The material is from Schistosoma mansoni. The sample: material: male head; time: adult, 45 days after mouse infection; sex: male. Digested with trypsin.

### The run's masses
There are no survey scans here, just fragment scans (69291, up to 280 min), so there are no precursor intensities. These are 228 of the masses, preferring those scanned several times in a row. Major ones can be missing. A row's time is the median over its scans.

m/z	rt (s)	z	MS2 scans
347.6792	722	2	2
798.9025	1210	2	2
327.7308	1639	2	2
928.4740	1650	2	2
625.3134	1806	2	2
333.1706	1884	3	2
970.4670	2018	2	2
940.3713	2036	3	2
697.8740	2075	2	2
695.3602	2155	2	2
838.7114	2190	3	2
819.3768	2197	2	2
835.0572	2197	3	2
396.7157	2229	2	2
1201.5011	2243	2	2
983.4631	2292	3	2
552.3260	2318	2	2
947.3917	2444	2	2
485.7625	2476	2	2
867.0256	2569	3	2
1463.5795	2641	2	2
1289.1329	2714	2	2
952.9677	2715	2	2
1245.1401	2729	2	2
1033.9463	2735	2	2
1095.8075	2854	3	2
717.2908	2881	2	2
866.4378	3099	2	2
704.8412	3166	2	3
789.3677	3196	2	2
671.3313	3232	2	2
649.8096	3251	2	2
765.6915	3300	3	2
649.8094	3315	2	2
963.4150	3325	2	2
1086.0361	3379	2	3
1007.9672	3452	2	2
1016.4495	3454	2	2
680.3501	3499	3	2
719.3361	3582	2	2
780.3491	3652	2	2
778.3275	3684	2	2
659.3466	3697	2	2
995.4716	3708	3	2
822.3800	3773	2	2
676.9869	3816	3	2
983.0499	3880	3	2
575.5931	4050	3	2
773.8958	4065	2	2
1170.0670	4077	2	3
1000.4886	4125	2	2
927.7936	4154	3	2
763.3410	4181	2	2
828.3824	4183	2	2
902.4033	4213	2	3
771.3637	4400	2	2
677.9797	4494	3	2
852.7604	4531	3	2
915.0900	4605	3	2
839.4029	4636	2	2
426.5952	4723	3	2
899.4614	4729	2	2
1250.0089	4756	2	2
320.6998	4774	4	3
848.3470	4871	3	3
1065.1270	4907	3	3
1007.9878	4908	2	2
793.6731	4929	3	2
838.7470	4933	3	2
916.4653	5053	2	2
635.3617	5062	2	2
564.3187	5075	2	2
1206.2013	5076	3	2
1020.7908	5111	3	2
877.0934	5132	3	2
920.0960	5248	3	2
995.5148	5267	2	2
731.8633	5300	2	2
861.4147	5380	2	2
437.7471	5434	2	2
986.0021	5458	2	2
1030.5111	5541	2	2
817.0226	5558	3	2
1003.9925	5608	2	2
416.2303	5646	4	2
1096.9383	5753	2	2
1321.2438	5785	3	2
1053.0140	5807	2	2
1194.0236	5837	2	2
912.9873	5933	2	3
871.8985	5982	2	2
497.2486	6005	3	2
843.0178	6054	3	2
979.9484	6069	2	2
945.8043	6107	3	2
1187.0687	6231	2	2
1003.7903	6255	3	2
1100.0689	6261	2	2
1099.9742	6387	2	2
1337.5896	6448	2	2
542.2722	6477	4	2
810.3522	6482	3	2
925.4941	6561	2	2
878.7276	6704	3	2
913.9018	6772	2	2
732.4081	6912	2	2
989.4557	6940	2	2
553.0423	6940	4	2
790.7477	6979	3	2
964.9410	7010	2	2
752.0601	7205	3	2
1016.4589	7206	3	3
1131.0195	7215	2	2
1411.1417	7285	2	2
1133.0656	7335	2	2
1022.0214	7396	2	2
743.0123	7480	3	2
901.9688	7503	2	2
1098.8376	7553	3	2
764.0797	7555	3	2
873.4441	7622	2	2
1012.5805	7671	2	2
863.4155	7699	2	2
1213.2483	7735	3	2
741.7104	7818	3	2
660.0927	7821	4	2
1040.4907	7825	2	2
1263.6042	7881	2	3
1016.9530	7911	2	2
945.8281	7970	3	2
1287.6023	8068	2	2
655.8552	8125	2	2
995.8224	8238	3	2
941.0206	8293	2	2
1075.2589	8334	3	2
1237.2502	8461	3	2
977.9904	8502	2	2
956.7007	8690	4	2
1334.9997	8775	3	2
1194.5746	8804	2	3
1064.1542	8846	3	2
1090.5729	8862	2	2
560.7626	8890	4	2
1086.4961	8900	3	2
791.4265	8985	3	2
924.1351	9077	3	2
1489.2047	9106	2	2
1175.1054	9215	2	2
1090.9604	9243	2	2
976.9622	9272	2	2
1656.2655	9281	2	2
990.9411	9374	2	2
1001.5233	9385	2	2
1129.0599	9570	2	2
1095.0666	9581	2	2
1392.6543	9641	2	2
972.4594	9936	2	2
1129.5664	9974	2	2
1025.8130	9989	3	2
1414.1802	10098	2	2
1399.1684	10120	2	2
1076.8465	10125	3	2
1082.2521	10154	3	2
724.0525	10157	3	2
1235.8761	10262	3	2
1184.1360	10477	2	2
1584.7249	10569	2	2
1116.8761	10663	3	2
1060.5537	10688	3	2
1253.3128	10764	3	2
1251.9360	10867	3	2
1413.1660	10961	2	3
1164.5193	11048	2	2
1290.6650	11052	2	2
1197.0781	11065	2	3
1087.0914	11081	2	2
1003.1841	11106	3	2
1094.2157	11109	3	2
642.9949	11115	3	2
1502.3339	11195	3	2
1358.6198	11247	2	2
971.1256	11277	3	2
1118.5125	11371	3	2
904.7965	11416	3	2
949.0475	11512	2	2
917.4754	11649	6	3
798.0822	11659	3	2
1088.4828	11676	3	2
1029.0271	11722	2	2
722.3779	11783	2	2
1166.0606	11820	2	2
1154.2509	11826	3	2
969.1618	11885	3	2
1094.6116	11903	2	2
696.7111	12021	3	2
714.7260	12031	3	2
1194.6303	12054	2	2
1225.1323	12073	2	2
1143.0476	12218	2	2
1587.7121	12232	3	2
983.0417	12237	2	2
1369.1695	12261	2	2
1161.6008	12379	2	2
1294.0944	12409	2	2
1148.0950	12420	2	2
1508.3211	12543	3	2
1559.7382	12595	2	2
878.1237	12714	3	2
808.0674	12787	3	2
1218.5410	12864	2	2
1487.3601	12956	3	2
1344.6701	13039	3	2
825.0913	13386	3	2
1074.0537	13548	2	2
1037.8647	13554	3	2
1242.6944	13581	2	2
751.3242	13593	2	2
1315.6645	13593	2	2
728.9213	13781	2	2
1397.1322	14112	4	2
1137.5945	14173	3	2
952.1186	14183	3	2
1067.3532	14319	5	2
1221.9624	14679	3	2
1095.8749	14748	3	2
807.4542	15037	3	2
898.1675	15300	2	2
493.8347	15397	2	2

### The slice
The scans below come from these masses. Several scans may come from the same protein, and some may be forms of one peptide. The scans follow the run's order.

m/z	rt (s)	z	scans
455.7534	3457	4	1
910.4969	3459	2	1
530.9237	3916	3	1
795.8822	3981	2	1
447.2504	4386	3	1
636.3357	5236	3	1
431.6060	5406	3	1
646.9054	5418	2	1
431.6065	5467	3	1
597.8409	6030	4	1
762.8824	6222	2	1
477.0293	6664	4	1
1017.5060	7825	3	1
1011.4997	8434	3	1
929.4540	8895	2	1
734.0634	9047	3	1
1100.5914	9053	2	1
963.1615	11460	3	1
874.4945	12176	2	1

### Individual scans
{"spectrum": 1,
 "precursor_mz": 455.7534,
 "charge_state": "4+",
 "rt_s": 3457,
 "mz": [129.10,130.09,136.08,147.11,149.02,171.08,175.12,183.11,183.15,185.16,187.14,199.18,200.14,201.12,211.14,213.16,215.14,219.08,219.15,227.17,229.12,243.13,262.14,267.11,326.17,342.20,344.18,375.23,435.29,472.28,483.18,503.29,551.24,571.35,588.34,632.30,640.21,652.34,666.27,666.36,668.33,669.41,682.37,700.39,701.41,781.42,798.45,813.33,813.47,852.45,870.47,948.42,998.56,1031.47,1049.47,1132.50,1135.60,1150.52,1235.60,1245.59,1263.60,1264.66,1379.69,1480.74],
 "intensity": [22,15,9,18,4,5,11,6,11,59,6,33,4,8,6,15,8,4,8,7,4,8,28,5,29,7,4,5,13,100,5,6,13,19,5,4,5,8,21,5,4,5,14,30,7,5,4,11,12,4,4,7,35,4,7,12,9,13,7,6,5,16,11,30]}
Best candidate: IIITDEHPRPDTTLAK, 0.90
Annotated peaks: {"147.11": "y1", "998.56": "y9", "1264.66": "y11", "1379.69": "y12", "1480.74": "y13", "227.17": "b2", "129.10": "y1-H2O", "130.09": "y1-NH3", "200.14": "y2-H2O", "201.12": "y2-NH3", "199.18": "a2", "483.18": "int. TDEH", "668.33": "int. PRPDTT"}

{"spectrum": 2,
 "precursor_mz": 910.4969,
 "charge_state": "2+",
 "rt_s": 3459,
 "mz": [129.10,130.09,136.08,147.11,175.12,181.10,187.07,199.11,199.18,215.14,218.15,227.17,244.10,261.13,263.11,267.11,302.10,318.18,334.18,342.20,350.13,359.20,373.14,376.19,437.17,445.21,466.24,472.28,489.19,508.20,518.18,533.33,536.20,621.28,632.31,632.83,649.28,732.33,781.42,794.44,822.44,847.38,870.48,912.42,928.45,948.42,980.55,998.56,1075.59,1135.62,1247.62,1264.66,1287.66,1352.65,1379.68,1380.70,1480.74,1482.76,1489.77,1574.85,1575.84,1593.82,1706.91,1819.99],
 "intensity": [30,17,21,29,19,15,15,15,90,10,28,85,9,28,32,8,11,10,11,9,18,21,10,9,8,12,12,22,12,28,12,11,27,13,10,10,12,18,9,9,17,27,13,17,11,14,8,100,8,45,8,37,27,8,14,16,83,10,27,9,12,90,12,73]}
The same neutral mass as scan 1, in a different charge state and at about the same time. Recurring here: that scan's b2, y1, y9, y11, y12 and y13.
Best candidate: IIITDEHPRPDTTLAK, 0.99
Annotated peaks: {"147.11": "y1", "218.15": "y2", "533.33": "y5", "998.56": "y9", "1135.62": "y10", "1264.66": "y11", "632.83": "y11++", "1379.68": "y12", "1480.74": "y13", "1593.82": "y14", "1706.91": "y15", "227.17": "b2", "822.44": "b7", "1075.59": "b9", "1287.66": "b11", "1489.77": "b13", "129.10": "y1-H2O", "130.09": "y1-NH3", "980.55": "y9-H2O", "1247.62": "y11-NH3", "1575.84": "y14-H2O", "199.18": "a2", "794.44": "a7", "1819.99": "parent", "215.14": "int. IT", "267.11": "int. EH", "466.24": "int. PRPD"}

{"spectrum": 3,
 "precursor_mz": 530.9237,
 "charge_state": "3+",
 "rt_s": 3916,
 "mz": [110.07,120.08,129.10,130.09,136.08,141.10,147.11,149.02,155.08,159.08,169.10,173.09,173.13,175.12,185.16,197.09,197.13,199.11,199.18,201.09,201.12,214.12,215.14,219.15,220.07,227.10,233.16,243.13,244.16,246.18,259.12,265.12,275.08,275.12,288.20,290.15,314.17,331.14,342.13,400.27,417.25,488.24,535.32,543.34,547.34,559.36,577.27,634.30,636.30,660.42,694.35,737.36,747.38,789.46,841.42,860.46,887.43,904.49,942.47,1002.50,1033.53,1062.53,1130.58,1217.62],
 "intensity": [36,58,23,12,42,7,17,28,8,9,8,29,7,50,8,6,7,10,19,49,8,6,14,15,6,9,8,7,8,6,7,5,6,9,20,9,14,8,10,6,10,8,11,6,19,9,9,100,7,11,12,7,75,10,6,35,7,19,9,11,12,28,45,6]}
Best candidate: VNC(cam)SPEDELFRPK, 0.99
Annotated peaks: {"147.11": "y1", "244.16": "y2", "400.27": "y3", "547.34": "y4", "660.42": "y5", "789.46": "y6", "904.49": "y7", "1033.53": "y8", "1130.58": "y9", "1217.62": "y10", "214.12": "b2", "129.10": "y1-H2O", "130.09": "y1-NH3", "197.09": "b2-NH3", "342.13": "int. PED", "120.08": "imm F"}
Apparently also in the isolation window: AEIIGC(cam)LER, charge 2, m/z 530.78; its peaks: y1 175.12, b2 201.09, b3 314.17, y3 417.25, y4 577.27, y5 634.30, y6 747.38, y7 860.46

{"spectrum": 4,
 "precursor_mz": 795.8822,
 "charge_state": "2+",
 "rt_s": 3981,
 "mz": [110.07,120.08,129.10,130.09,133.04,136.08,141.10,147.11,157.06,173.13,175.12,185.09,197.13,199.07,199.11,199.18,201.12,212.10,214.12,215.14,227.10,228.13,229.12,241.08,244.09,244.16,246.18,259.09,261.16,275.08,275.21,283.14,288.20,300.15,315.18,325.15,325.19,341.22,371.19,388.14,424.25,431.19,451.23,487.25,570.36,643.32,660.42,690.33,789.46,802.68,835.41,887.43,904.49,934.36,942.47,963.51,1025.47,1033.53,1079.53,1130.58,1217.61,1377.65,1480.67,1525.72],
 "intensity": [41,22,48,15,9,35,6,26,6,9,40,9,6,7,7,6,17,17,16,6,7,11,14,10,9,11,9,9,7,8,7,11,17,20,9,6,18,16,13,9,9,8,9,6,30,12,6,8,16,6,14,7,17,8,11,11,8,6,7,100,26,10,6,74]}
Same neutral mass as scan 3, in a different charge state. Shared peaks include that scan's y1, y2, y5, y6, y7, y8, y9 and y10.
Best candidate: VNC(cam)SPEDELFRPK, 0.99
Annotated peaks: {"147.11": "y1", "244.16": "y2", "660.42": "y5", "789.46": "y6", "904.49": "y7", "1033.53": "y8", "1130.58": "y9", "1217.61": "y10", "1377.65": "y11", "214.12": "b2", "129.10": "y1-H2O", "130.09": "y1-NH3", "120.08": "imm F", "133.04": "imm C(cam)"}

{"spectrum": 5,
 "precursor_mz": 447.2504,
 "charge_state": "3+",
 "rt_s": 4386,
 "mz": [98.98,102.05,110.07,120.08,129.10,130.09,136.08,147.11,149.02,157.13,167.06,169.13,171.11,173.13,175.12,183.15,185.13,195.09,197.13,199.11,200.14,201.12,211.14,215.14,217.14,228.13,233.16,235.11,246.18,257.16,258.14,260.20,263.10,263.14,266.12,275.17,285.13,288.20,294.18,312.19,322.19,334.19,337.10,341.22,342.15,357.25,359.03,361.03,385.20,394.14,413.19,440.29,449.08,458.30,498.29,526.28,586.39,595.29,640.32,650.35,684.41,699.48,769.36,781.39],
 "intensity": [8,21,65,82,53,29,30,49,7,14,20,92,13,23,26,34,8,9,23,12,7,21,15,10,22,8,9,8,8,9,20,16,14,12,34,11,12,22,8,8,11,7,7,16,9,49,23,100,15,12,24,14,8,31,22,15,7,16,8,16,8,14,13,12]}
Best candidate: AGHFINEITPIK, 0.99
Annotated peaks: {"147.11": "y1", "260.20": "y2", "357.25": "y3", "458.30": "y4", "266.12": "b3", "413.19": "b4", "526.28": "b5", "640.32": "b6", "769.36": "b7", "129.10": "y1-H2O", "130.09": "y1-NH3", "440.29": "y4-H2O", "385.20": "a4", "294.18": "int. ITP-H2O", "312.19": "int. ITP", "342.15": "int. GHF", "102.05": "imm E", "110.07": "imm H", "120.08": "imm F"}

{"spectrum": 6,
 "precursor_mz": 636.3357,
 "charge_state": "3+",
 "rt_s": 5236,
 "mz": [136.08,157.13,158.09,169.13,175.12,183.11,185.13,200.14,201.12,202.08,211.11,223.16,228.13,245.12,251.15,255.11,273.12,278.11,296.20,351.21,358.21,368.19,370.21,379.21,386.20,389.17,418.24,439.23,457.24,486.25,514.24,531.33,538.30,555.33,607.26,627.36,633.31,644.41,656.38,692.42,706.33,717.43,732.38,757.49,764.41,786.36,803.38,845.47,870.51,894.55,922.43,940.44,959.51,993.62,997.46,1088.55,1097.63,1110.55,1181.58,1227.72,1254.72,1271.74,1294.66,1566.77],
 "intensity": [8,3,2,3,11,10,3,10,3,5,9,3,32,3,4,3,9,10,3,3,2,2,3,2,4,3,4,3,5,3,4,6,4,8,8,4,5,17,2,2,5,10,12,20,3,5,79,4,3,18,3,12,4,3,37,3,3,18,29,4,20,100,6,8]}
Best candidate: LNISGGAIALGHPVGC(cam)SGAR, 0.99
Annotated peaks: {"175.12": "y1", "607.26": "y6", "706.33": "y7", "803.38": "y8", "940.44": "y9", "997.46": "y10", "1110.55": "y11", "1181.58": "y12", "1294.66": "y13", "1566.77": "y17", "228.13": "b2", "158.09": "y1-NH3", "786.36": "y8-NH3", "922.43": "y9-H2O", "211.11": "b2-NH3", "200.14": "a2", "157.13": "int. AI-CO", "183.11": "int. IS-H2O", "185.13": "int. AI", "201.12": "int. IS", "202.08": "int. SGG", "273.12": "int. SGGA", "379.21": "int. ALGH"}
Apparently also in the isolation window: YNVHLLIVGSR, charge 2, m/z 635.87; its peaks: b2 278.11, y4 418.24, b4 514.24, y5 531.33, y6 644.41, y7 757.49, y8 894.55, y9 993.62

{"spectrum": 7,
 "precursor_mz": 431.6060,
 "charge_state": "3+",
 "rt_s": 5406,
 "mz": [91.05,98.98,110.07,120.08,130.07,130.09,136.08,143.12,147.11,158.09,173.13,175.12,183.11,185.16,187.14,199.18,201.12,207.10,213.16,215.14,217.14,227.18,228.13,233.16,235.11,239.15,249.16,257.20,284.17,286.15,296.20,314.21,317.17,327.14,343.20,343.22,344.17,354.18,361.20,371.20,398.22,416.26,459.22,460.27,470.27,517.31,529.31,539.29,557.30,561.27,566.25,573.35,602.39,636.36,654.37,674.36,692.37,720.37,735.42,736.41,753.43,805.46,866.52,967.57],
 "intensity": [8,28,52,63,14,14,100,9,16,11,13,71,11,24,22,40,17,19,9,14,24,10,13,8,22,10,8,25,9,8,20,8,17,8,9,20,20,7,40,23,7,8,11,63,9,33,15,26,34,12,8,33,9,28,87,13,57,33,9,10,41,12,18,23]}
Best candidate: ILVTLVHTLQR, 0.99
Annotated peaks: {"175.12": "y1", "416.26": "y3", "517.31": "y4", "654.37": "y5", "753.43": "y6", "866.52": "y7", "967.57": "y8", "227.18": "b2", "158.09": "y1-NH3", "286.15": "y2-NH3", "636.36": "y5-H2O", "735.42": "y6-H2O", "736.41": "y6-NH3", "199.18": "a2", "296.20": "int. LVT-H2O", "314.21": "int. LVT", "343.20": "int. TLQ", "110.07": "imm H"}

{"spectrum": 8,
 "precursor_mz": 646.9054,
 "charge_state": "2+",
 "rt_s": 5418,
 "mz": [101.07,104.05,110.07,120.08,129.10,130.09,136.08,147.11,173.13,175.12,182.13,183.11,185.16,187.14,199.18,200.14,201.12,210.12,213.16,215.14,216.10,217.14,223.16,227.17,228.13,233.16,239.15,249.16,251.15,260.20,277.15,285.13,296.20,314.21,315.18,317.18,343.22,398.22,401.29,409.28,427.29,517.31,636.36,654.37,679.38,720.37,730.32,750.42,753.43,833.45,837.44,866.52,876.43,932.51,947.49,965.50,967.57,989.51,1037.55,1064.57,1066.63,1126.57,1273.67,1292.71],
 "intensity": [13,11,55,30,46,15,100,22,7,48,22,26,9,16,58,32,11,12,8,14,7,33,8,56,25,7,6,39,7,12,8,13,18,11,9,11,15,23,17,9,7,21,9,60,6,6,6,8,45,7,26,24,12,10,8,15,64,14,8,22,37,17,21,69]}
The same neutral mass as scan 7, at another charge and at about the same time. Recurring here: that scan's b2, y1, y4, y5, y6, y7 and y8.
Best candidate: ILVTLVHTLQR, 0.99
Annotated peaks: {"175.12": "y1", "517.31": "y4", "654.37": "y5", "753.43": "y6", "866.52": "y7", "967.57": "y8", "1066.63": "y9", "227.17": "b2", "427.29": "b4", "636.36": "y5-H2O", "409.28": "b4-H2O", "199.18": "a2", "296.20": "int. LVT-H2O", "314.21": "int. LVT", "101.07": "imm Q", "110.07": "imm H"}
Apparently also in the isolation window: QVVQSAYDIIR, charge 2, m/z 646.35; its peaks: b2 228.13, y3 401.29, y5 679.38, y6 750.42, y7 837.44, y8 965.50, y9 1064.57

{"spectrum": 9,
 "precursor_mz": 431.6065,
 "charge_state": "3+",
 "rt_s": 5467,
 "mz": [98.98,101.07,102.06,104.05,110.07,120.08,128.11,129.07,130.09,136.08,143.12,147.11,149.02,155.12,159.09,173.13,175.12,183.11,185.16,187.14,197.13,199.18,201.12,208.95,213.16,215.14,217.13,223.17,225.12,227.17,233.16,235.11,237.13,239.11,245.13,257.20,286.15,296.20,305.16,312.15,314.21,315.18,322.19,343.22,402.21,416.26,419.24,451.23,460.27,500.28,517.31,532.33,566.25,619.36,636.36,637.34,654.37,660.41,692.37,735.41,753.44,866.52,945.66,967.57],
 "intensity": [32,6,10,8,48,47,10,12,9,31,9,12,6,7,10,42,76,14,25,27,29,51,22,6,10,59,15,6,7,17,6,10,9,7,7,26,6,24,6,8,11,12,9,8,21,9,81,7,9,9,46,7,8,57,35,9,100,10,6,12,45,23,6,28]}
Same neutral mass as scan 8, at another charge. Recurring here: that scan's b2, y1, y4, y5, y6, y7 and y8.
Best candidate: ILVTLVHTLQR, 0.99
Annotated peaks: {"175.12": "y1", "416.26": "y3", "517.31": "y4", "654.37": "y5", "753.44": "y6", "866.52": "y7", "967.57": "y8", "227.17": "b2", "286.15": "y2-NH3", "500.28": "y4-NH3", "636.36": "y5-H2O", "637.34": "y5-NH3", "199.18": "a2", "296.20": "int. LVT-H2O", "314.21": "int. LVT", "101.07": "imm Q", "110.07": "imm H"}

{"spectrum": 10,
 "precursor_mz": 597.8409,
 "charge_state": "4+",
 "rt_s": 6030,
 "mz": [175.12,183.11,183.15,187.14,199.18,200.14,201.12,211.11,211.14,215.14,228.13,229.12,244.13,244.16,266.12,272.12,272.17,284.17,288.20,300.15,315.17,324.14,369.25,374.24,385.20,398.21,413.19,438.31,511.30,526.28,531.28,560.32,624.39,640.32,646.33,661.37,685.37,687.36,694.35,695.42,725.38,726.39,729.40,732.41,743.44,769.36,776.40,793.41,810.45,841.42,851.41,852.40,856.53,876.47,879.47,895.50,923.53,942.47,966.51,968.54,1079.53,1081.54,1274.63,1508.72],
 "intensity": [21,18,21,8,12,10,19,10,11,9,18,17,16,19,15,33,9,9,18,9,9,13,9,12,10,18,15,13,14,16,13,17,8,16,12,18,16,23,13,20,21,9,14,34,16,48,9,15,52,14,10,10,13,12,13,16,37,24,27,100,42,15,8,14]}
Against scan 5, this peptide measures about 1048.61 Da heavier. Recurring here: that scan's b3, b4, b5, b6 and b7.
Best candidate: AGHFINEITPIKVPAIGKEEPK, 0.90
Annotated peaks: {"244.16": "y2", "687.36": "y6", "968.54": "y9", "266.12": "b3", "413.19": "b4", "526.28": "b5", "640.32": "b6", "769.36": "b7", "661.37": "b12++", "385.20": "a4", "315.17": "int. GKE", "438.31": "int. PIKV"}
Apparently also in the isolation window: DGVIDAIINHK, charge 2, m/z 597.82; its peaks: b3 272.12, y2 284.17, y3 398.21, y4 511.30, y7 810.45, y8 923.53

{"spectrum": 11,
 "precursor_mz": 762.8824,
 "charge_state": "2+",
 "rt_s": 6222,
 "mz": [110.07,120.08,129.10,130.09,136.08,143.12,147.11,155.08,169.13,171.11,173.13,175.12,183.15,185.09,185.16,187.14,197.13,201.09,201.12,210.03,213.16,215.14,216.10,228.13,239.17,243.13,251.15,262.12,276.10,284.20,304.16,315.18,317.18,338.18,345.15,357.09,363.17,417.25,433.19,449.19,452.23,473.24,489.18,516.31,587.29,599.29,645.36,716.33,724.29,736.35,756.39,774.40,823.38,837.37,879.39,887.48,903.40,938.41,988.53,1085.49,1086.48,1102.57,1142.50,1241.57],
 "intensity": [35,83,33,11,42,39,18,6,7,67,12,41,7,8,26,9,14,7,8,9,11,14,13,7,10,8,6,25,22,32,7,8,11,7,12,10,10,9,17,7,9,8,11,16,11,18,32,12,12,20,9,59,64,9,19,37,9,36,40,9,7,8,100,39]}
Best candidate: AVLVGFDSHFNYR, 0.99
Annotated peaks: {"175.12": "y1", "338.18": "y2", "452.23": "y3", "599.29": "y4", "736.35": "y5", "823.38": "y6", "938.41": "y7", "1142.50": "y9", "1241.57": "y10", "171.11": "b2", "284.20": "b3", "143.12": "a2", "185.16": "int. VL-CO", "213.16": "int. VL", "262.12": "int. FN", "417.25": "int. LVGF", "110.07": "imm H", "120.08": "imm F", "136.08": "imm Y"}
Apparently also in the isolation window: LNHDDELQLTNLYENPNSR, charge 3, m/z 762.36; its peaks: b2 228.13, y4 473.24, y5 587.29, y6 716.33, b6 724.29, b7 837.37, y7 879.39

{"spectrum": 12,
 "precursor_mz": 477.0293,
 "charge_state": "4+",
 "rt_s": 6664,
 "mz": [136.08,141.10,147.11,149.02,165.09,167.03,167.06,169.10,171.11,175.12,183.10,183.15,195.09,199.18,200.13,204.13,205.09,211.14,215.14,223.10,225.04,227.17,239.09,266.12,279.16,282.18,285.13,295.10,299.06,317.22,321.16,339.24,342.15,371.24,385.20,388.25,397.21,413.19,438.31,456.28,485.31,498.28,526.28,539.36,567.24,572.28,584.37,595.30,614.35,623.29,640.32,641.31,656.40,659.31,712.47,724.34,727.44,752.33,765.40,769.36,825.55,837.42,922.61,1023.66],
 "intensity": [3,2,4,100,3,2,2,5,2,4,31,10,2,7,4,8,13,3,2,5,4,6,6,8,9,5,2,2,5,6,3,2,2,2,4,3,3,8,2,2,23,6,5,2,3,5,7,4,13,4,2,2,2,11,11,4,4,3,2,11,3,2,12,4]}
Against scan 10, this peptide measures about 483.25 Da lighter. Shared peaks include scan 10's b3, b4, b5, b6 and b7. Shifted by that mass: that scan's y9 to 485.31 (y5 here).
Best candidate: AGHFINEITPIKVPAIGK, 0.99
Annotated peaks: {"147.11": "y1", "204.13": "y2", "317.22": "y3", "388.25": "y4", "485.31": "y5", "584.37": "y6", "712.47": "y7", "825.55": "y8", "922.61": "y9", "1023.66": "y10", "266.12": "b3", "413.19": "b4", "526.28": "b5", "640.32": "b6", "769.36": "b7", "623.29": "b6-NH3", "752.33": "b7-NH3", "385.20": "a4", "498.28": "a5", "282.18": "int. PAI", "339.24": "int. PIK", "342.15": "int. GHF"}

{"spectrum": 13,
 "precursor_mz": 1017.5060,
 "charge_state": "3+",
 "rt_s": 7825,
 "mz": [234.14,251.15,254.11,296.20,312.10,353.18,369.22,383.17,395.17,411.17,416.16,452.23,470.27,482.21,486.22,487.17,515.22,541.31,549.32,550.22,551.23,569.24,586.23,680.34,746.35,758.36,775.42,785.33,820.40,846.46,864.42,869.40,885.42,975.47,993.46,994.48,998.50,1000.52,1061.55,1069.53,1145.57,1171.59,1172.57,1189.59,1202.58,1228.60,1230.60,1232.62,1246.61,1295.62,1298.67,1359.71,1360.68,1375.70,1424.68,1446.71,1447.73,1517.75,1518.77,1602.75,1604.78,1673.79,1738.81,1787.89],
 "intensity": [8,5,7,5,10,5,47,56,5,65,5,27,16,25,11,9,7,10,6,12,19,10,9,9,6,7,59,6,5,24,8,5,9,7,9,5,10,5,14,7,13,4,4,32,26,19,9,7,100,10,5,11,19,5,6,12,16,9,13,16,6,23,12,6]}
Best candidate: LSLPSSVDGGWVIAGGQESM(ox)SQAPHATPPR as its M+2 isotope, 0.90
Annotated peaks: {"369.22": "y3", "470.27": "y4", "541.31": "y5", "775.42": "y7", "846.46": "y8", "1061.55": "y10", "1295.62": "y12", "1424.68": "y13", "869.40": "y17++", "975.47": "y19++", "1602.75": "y16-CH4SO", "1673.79": "y17-CH4SO", "296.20": "b3-H2O", "416.16": "int. DGGW", "486.22": "int. PSSVD"}

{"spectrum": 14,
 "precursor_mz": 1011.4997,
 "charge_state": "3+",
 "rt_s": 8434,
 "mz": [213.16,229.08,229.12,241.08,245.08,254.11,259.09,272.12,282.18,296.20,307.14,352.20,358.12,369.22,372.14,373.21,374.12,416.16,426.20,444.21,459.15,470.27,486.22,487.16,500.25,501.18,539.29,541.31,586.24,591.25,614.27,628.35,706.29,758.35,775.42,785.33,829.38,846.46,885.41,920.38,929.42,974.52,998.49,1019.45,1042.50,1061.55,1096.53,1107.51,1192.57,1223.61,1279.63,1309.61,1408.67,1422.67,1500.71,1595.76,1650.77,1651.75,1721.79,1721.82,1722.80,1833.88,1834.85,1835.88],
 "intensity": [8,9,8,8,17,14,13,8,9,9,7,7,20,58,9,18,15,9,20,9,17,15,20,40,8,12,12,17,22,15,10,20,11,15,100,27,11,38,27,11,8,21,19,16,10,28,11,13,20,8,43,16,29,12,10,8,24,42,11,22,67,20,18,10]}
Best candidate: LSLPSSVDGGWVIAGGQESMSQAPHATPPR, 0.90
Annotated peaks: {"369.22": "y3", "470.27": "y4", "541.31": "y5", "775.42": "y7", "846.46": "y8", "974.52": "y9", "1061.55": "y10", "1192.57": "y11", "1279.63": "y12", "1408.67": "y13", "1650.77": "y16", "1721.79": "y17", "352.20": "y3-NH3", "296.20": "b3-H2O", "254.11": "int. PSS-H2O", "272.12": "int. PSS", "416.16": "int. DGGW", "486.22": "int. PSSVD"}

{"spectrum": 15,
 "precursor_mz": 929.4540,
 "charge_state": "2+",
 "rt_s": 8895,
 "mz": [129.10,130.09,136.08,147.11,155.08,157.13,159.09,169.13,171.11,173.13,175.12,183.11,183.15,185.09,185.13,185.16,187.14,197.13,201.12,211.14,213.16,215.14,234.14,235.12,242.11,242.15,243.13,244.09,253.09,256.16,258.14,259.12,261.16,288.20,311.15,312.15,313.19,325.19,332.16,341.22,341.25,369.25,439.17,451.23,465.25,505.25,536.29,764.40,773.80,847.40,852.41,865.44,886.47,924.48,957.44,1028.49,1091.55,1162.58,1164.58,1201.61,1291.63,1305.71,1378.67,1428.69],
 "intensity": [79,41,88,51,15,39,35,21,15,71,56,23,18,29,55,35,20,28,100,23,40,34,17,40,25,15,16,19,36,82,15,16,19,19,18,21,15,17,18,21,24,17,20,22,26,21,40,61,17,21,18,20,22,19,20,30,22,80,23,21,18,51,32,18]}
Best candidate: TVMVGDNLYTDIAFGNK, 0.99
Annotated peaks: {"147.11": "y1", "261.16": "y2", "465.25": "y4", "536.29": "y5", "764.40": "y7", "865.44": "y8", "1028.49": "y9", "201.12": "b2", "332.16": "b3", "129.10": "y1-H2O", "130.09": "y1-NH3", "183.11": "b2-H2O", "173.13": "a2", "136.08": "imm Y"}

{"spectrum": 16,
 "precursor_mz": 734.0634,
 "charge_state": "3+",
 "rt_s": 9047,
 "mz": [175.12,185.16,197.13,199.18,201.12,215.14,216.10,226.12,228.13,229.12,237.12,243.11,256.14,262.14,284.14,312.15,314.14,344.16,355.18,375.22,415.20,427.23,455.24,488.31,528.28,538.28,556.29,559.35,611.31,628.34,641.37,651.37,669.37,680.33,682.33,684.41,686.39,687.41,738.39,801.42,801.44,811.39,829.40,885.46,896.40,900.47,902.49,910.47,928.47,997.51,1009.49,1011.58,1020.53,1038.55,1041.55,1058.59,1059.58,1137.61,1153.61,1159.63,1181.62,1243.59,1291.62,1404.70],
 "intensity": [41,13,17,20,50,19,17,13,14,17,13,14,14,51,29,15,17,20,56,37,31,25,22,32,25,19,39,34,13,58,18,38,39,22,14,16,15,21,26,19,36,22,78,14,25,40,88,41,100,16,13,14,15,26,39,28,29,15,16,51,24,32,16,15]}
Best candidate: FGLHTIC(cam)VLTGVTNQALIDK, 0.99
Annotated peaks: {"262.14": "y2", "375.22": "y3", "488.31": "y4", "559.35": "y5", "687.41": "y6", "801.44": "y7", "902.49": "y8", "1058.59": "y10", "1159.63": "y11", "686.39": "y13++", "455.24": "b4", "556.29": "b5", "669.37": "b6", "829.40": "b7", "928.47": "b8", "1041.55": "b9", "885.46": "y8-NH3", "628.34": "y12-NH3++", "538.28": "b5-H2O", "651.37": "b6-H2O", "811.39": "b7-H2O", "910.47": "b8-H2O", "1181.62": "b11-H2O", "641.37": "a6", "197.13": "int. TI-H2O", "201.12": "int. VT", "215.14": "int. TI", "216.10": "int. TN", "229.12": "int. ID", "243.11": "int. NQ", "314.14": "int. NQA", "344.16": "int. TNQ", "415.20": "int. TNQA", "427.23": "int. NQAL"}

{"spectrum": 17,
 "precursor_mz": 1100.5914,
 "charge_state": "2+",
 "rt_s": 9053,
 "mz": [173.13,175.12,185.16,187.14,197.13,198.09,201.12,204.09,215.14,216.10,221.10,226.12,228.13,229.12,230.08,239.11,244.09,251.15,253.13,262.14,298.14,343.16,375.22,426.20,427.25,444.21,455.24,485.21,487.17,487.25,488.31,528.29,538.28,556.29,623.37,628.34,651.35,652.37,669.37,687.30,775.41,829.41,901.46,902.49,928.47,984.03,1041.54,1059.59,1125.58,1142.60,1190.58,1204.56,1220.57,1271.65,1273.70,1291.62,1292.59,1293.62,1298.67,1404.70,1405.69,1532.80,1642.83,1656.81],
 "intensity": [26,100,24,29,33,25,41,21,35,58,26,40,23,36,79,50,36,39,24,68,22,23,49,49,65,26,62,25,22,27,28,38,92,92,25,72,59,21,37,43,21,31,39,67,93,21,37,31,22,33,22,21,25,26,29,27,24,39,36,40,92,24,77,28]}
Same neutral mass as scan 16, in a different charge state and at about the same time. Shared peaks include that scan's b6, b7, b8, b9, y2, y3, y4 and y8.
Best candidate: FGLHTIC(cam)VLTGVTNQALIDK, 0.99
Annotated peaks: {"262.14": "y2", "375.22": "y3", "488.31": "y4", "902.49": "y8", "455.24": "b4", "556.29": "b5", "669.37": "b6", "829.41": "b7", "928.47": "b8", "1041.54": "b9", "1142.60": "b10", "1298.67": "b12", "628.34": "y12-NH3++", "538.28": "b5-H2O", "651.35": "b6-H2O", "427.25": "a4", "528.29": "a5"}

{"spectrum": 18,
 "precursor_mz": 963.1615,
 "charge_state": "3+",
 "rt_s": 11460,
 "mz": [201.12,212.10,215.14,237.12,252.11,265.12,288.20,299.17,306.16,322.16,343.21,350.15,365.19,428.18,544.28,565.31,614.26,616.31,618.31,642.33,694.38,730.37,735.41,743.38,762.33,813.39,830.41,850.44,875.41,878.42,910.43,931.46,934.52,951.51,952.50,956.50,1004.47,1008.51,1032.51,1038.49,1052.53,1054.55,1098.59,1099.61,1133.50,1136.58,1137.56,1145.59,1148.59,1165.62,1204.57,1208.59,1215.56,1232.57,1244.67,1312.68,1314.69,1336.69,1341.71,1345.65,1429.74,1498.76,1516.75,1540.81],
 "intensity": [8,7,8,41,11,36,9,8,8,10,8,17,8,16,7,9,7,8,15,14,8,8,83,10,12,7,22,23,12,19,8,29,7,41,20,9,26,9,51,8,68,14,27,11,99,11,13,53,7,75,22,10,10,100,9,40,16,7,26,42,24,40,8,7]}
Best candidate: NHIMEHLEEVILGQVLTTSTGQNPAR, 0.99
Annotated peaks: {"343.21": "y3", "642.33": "y6", "743.38": "y7", "830.41": "y8", "931.46": "y9", "1032.51": "y10", "1145.59": "y11", "1244.67": "y12", "1429.74": "y14", "252.11": "b2", "365.19": "b3", "762.33": "b6", "875.41": "b7", "1004.47": "b8", "1133.50": "b9", "1232.57": "b10", "1345.65": "b11", "813.39": "y8-NH3", "1054.55": "y20-H2O++", "1215.56": "b10-NH3", "1498.76": "b13-NH3", "212.10": "int. NP", "215.14": "int. LT", "299.17": "int. LGQ"}

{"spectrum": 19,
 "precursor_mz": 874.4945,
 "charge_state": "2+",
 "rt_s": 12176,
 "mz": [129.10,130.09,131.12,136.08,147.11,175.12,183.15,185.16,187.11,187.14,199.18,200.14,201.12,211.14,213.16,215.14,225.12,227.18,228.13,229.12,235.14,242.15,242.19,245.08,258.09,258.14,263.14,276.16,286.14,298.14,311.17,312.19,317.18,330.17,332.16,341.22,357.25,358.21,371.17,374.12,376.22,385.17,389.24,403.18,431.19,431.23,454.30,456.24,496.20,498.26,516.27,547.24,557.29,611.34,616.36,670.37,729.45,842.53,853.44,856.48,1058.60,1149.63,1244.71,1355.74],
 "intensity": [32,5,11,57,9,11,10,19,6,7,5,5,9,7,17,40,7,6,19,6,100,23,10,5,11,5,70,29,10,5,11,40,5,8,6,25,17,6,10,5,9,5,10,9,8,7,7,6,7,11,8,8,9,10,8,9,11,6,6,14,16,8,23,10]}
Best candidate: YVLQSVTDILNILKE, 0.99
Annotated peaks: {"276.16": "y2", "389.24": "y3", "616.36": "y5", "729.45": "y6", "842.53": "y7", "1058.60": "y9", "1244.71": "y11", "263.14": "b2", "376.22": "b3", "258.14": "y2-H2O", "1355.74": "y12-NH3", "358.21": "b3-H2O", "235.14": "a2", "330.17": "int. TDI", "341.22": "int. VLQ", "403.18": "int. SVTD", "454.30": "int. ILNI", "456.24": "int. DILN", "136.08": "imm Y"}

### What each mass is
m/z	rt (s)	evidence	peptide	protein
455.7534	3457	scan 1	IIITDEHPRPDTTLAK	Acetyl-CoA acetyltransferase, cytosolic (A0A5K4F2Y1)
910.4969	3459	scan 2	IIITDEHPRPDTTLAK	Acetyl-CoA acetyltransferase, cytosolic (A0A5K4F2Y1)
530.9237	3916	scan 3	VNC(cam)SPEDELFRPK	Putative phosphoglycolate/pyridoxal phosphate phosphatase (A0A3Q0KDU9)
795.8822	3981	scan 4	VNC(cam)SPEDELFRPK	Putative phosphoglycolate/pyridoxal phosphate phosphatase (A0A3Q0KDU9)
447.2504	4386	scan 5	AGHFINEITPIK	Acetyl-CoA acetyltransferase, cytosolic (A0A5K4F2Y1)
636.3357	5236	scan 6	LNISGGAIALGHPVGC(cam)SGAR	Acetyl-CoA acetyltransferase, cytosolic (A0A5K4F2Y1)
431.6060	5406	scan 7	ILVTLVHTLQR	Acetyl-CoA acetyltransferase, cytosolic (A0A5K4F2Y1)
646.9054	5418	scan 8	ILVTLVHTLQR	Acetyl-CoA acetyltransferase, cytosolic (A0A5K4F2Y1)
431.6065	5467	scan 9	ILVTLVHTLQR	Acetyl-CoA acetyltransferase, cytosolic (A0A5K4F2Y1)
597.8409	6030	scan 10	AGHFINEITPIKVPAIGKEEPK	Acetyl-CoA acetyltransferase, cytosolic (A0A5K4F2Y1)
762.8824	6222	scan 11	AVLVGFDSHFNYR	Putative phosphoglycolate/pyridoxal phosphate phosphatase (A0A3Q0KDU9)
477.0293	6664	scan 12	AGHFINEITPIKVPAIGK	Acetyl-CoA acetyltransferase, cytosolic (A0A5K4F2Y1)
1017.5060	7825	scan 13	LSLPSSVDGGWVIAGGQESM(ox)SQAPHATPPR as its M+2 isotope	Acetyl-CoA acetyltransferase, cytosolic (A0A5K4F2Y1)
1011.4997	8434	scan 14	LSLPSSVDGGWVIAGGQESMSQAPHATPPR	Acetyl-CoA acetyltransferase, cytosolic (A0A5K4F2Y1)
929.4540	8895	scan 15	TVMVGDNLYTDIAFGNK	Putative phosphoglycolate/pyridoxal phosphate phosphatase (A0A3Q0KDU9)
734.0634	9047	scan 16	FGLHTIC(cam)VLTGVTNQALIDK	Putative phosphoglycolate/pyridoxal phosphate phosphatase (A0A3Q0KDU9)
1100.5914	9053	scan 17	FGLHTIC(cam)VLTGVTNQALIDK	Putative phosphoglycolate/pyridoxal phosphate phosphatase (A0A3Q0KDU9)
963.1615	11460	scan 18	NHIMEHLEEVILGQVLTTSTGQNPAR	Acetyl-CoA acetyltransferase, cytosolic (A0A5K4F2Y1)
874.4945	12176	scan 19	YVLQSVTDILNILKE	Putative phosphoglycolate/pyridoxal phosphate phosphatase (A0A3Q0KDU9)

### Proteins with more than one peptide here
- Scans 1, 2, 5, 6, 7, 8, 9, 10, 12, 13, 14 and 18: 8 peptides of Acetyl-CoA acetyltransferase, cytosolic (A0A5K4F2Y1). These scans cover residues 55-80, 115-144, 219-256 and 370-400 of its 441 residues.
- Scans 3, 4, 11, 15, 16, 17 and 19: 5 peptides of Putative phosphoglycolate/pyridoxal phosphate phosphatase (A0A3Q0KDU9). These scans cover residues 142-154 and 228-292 of its 292 residues.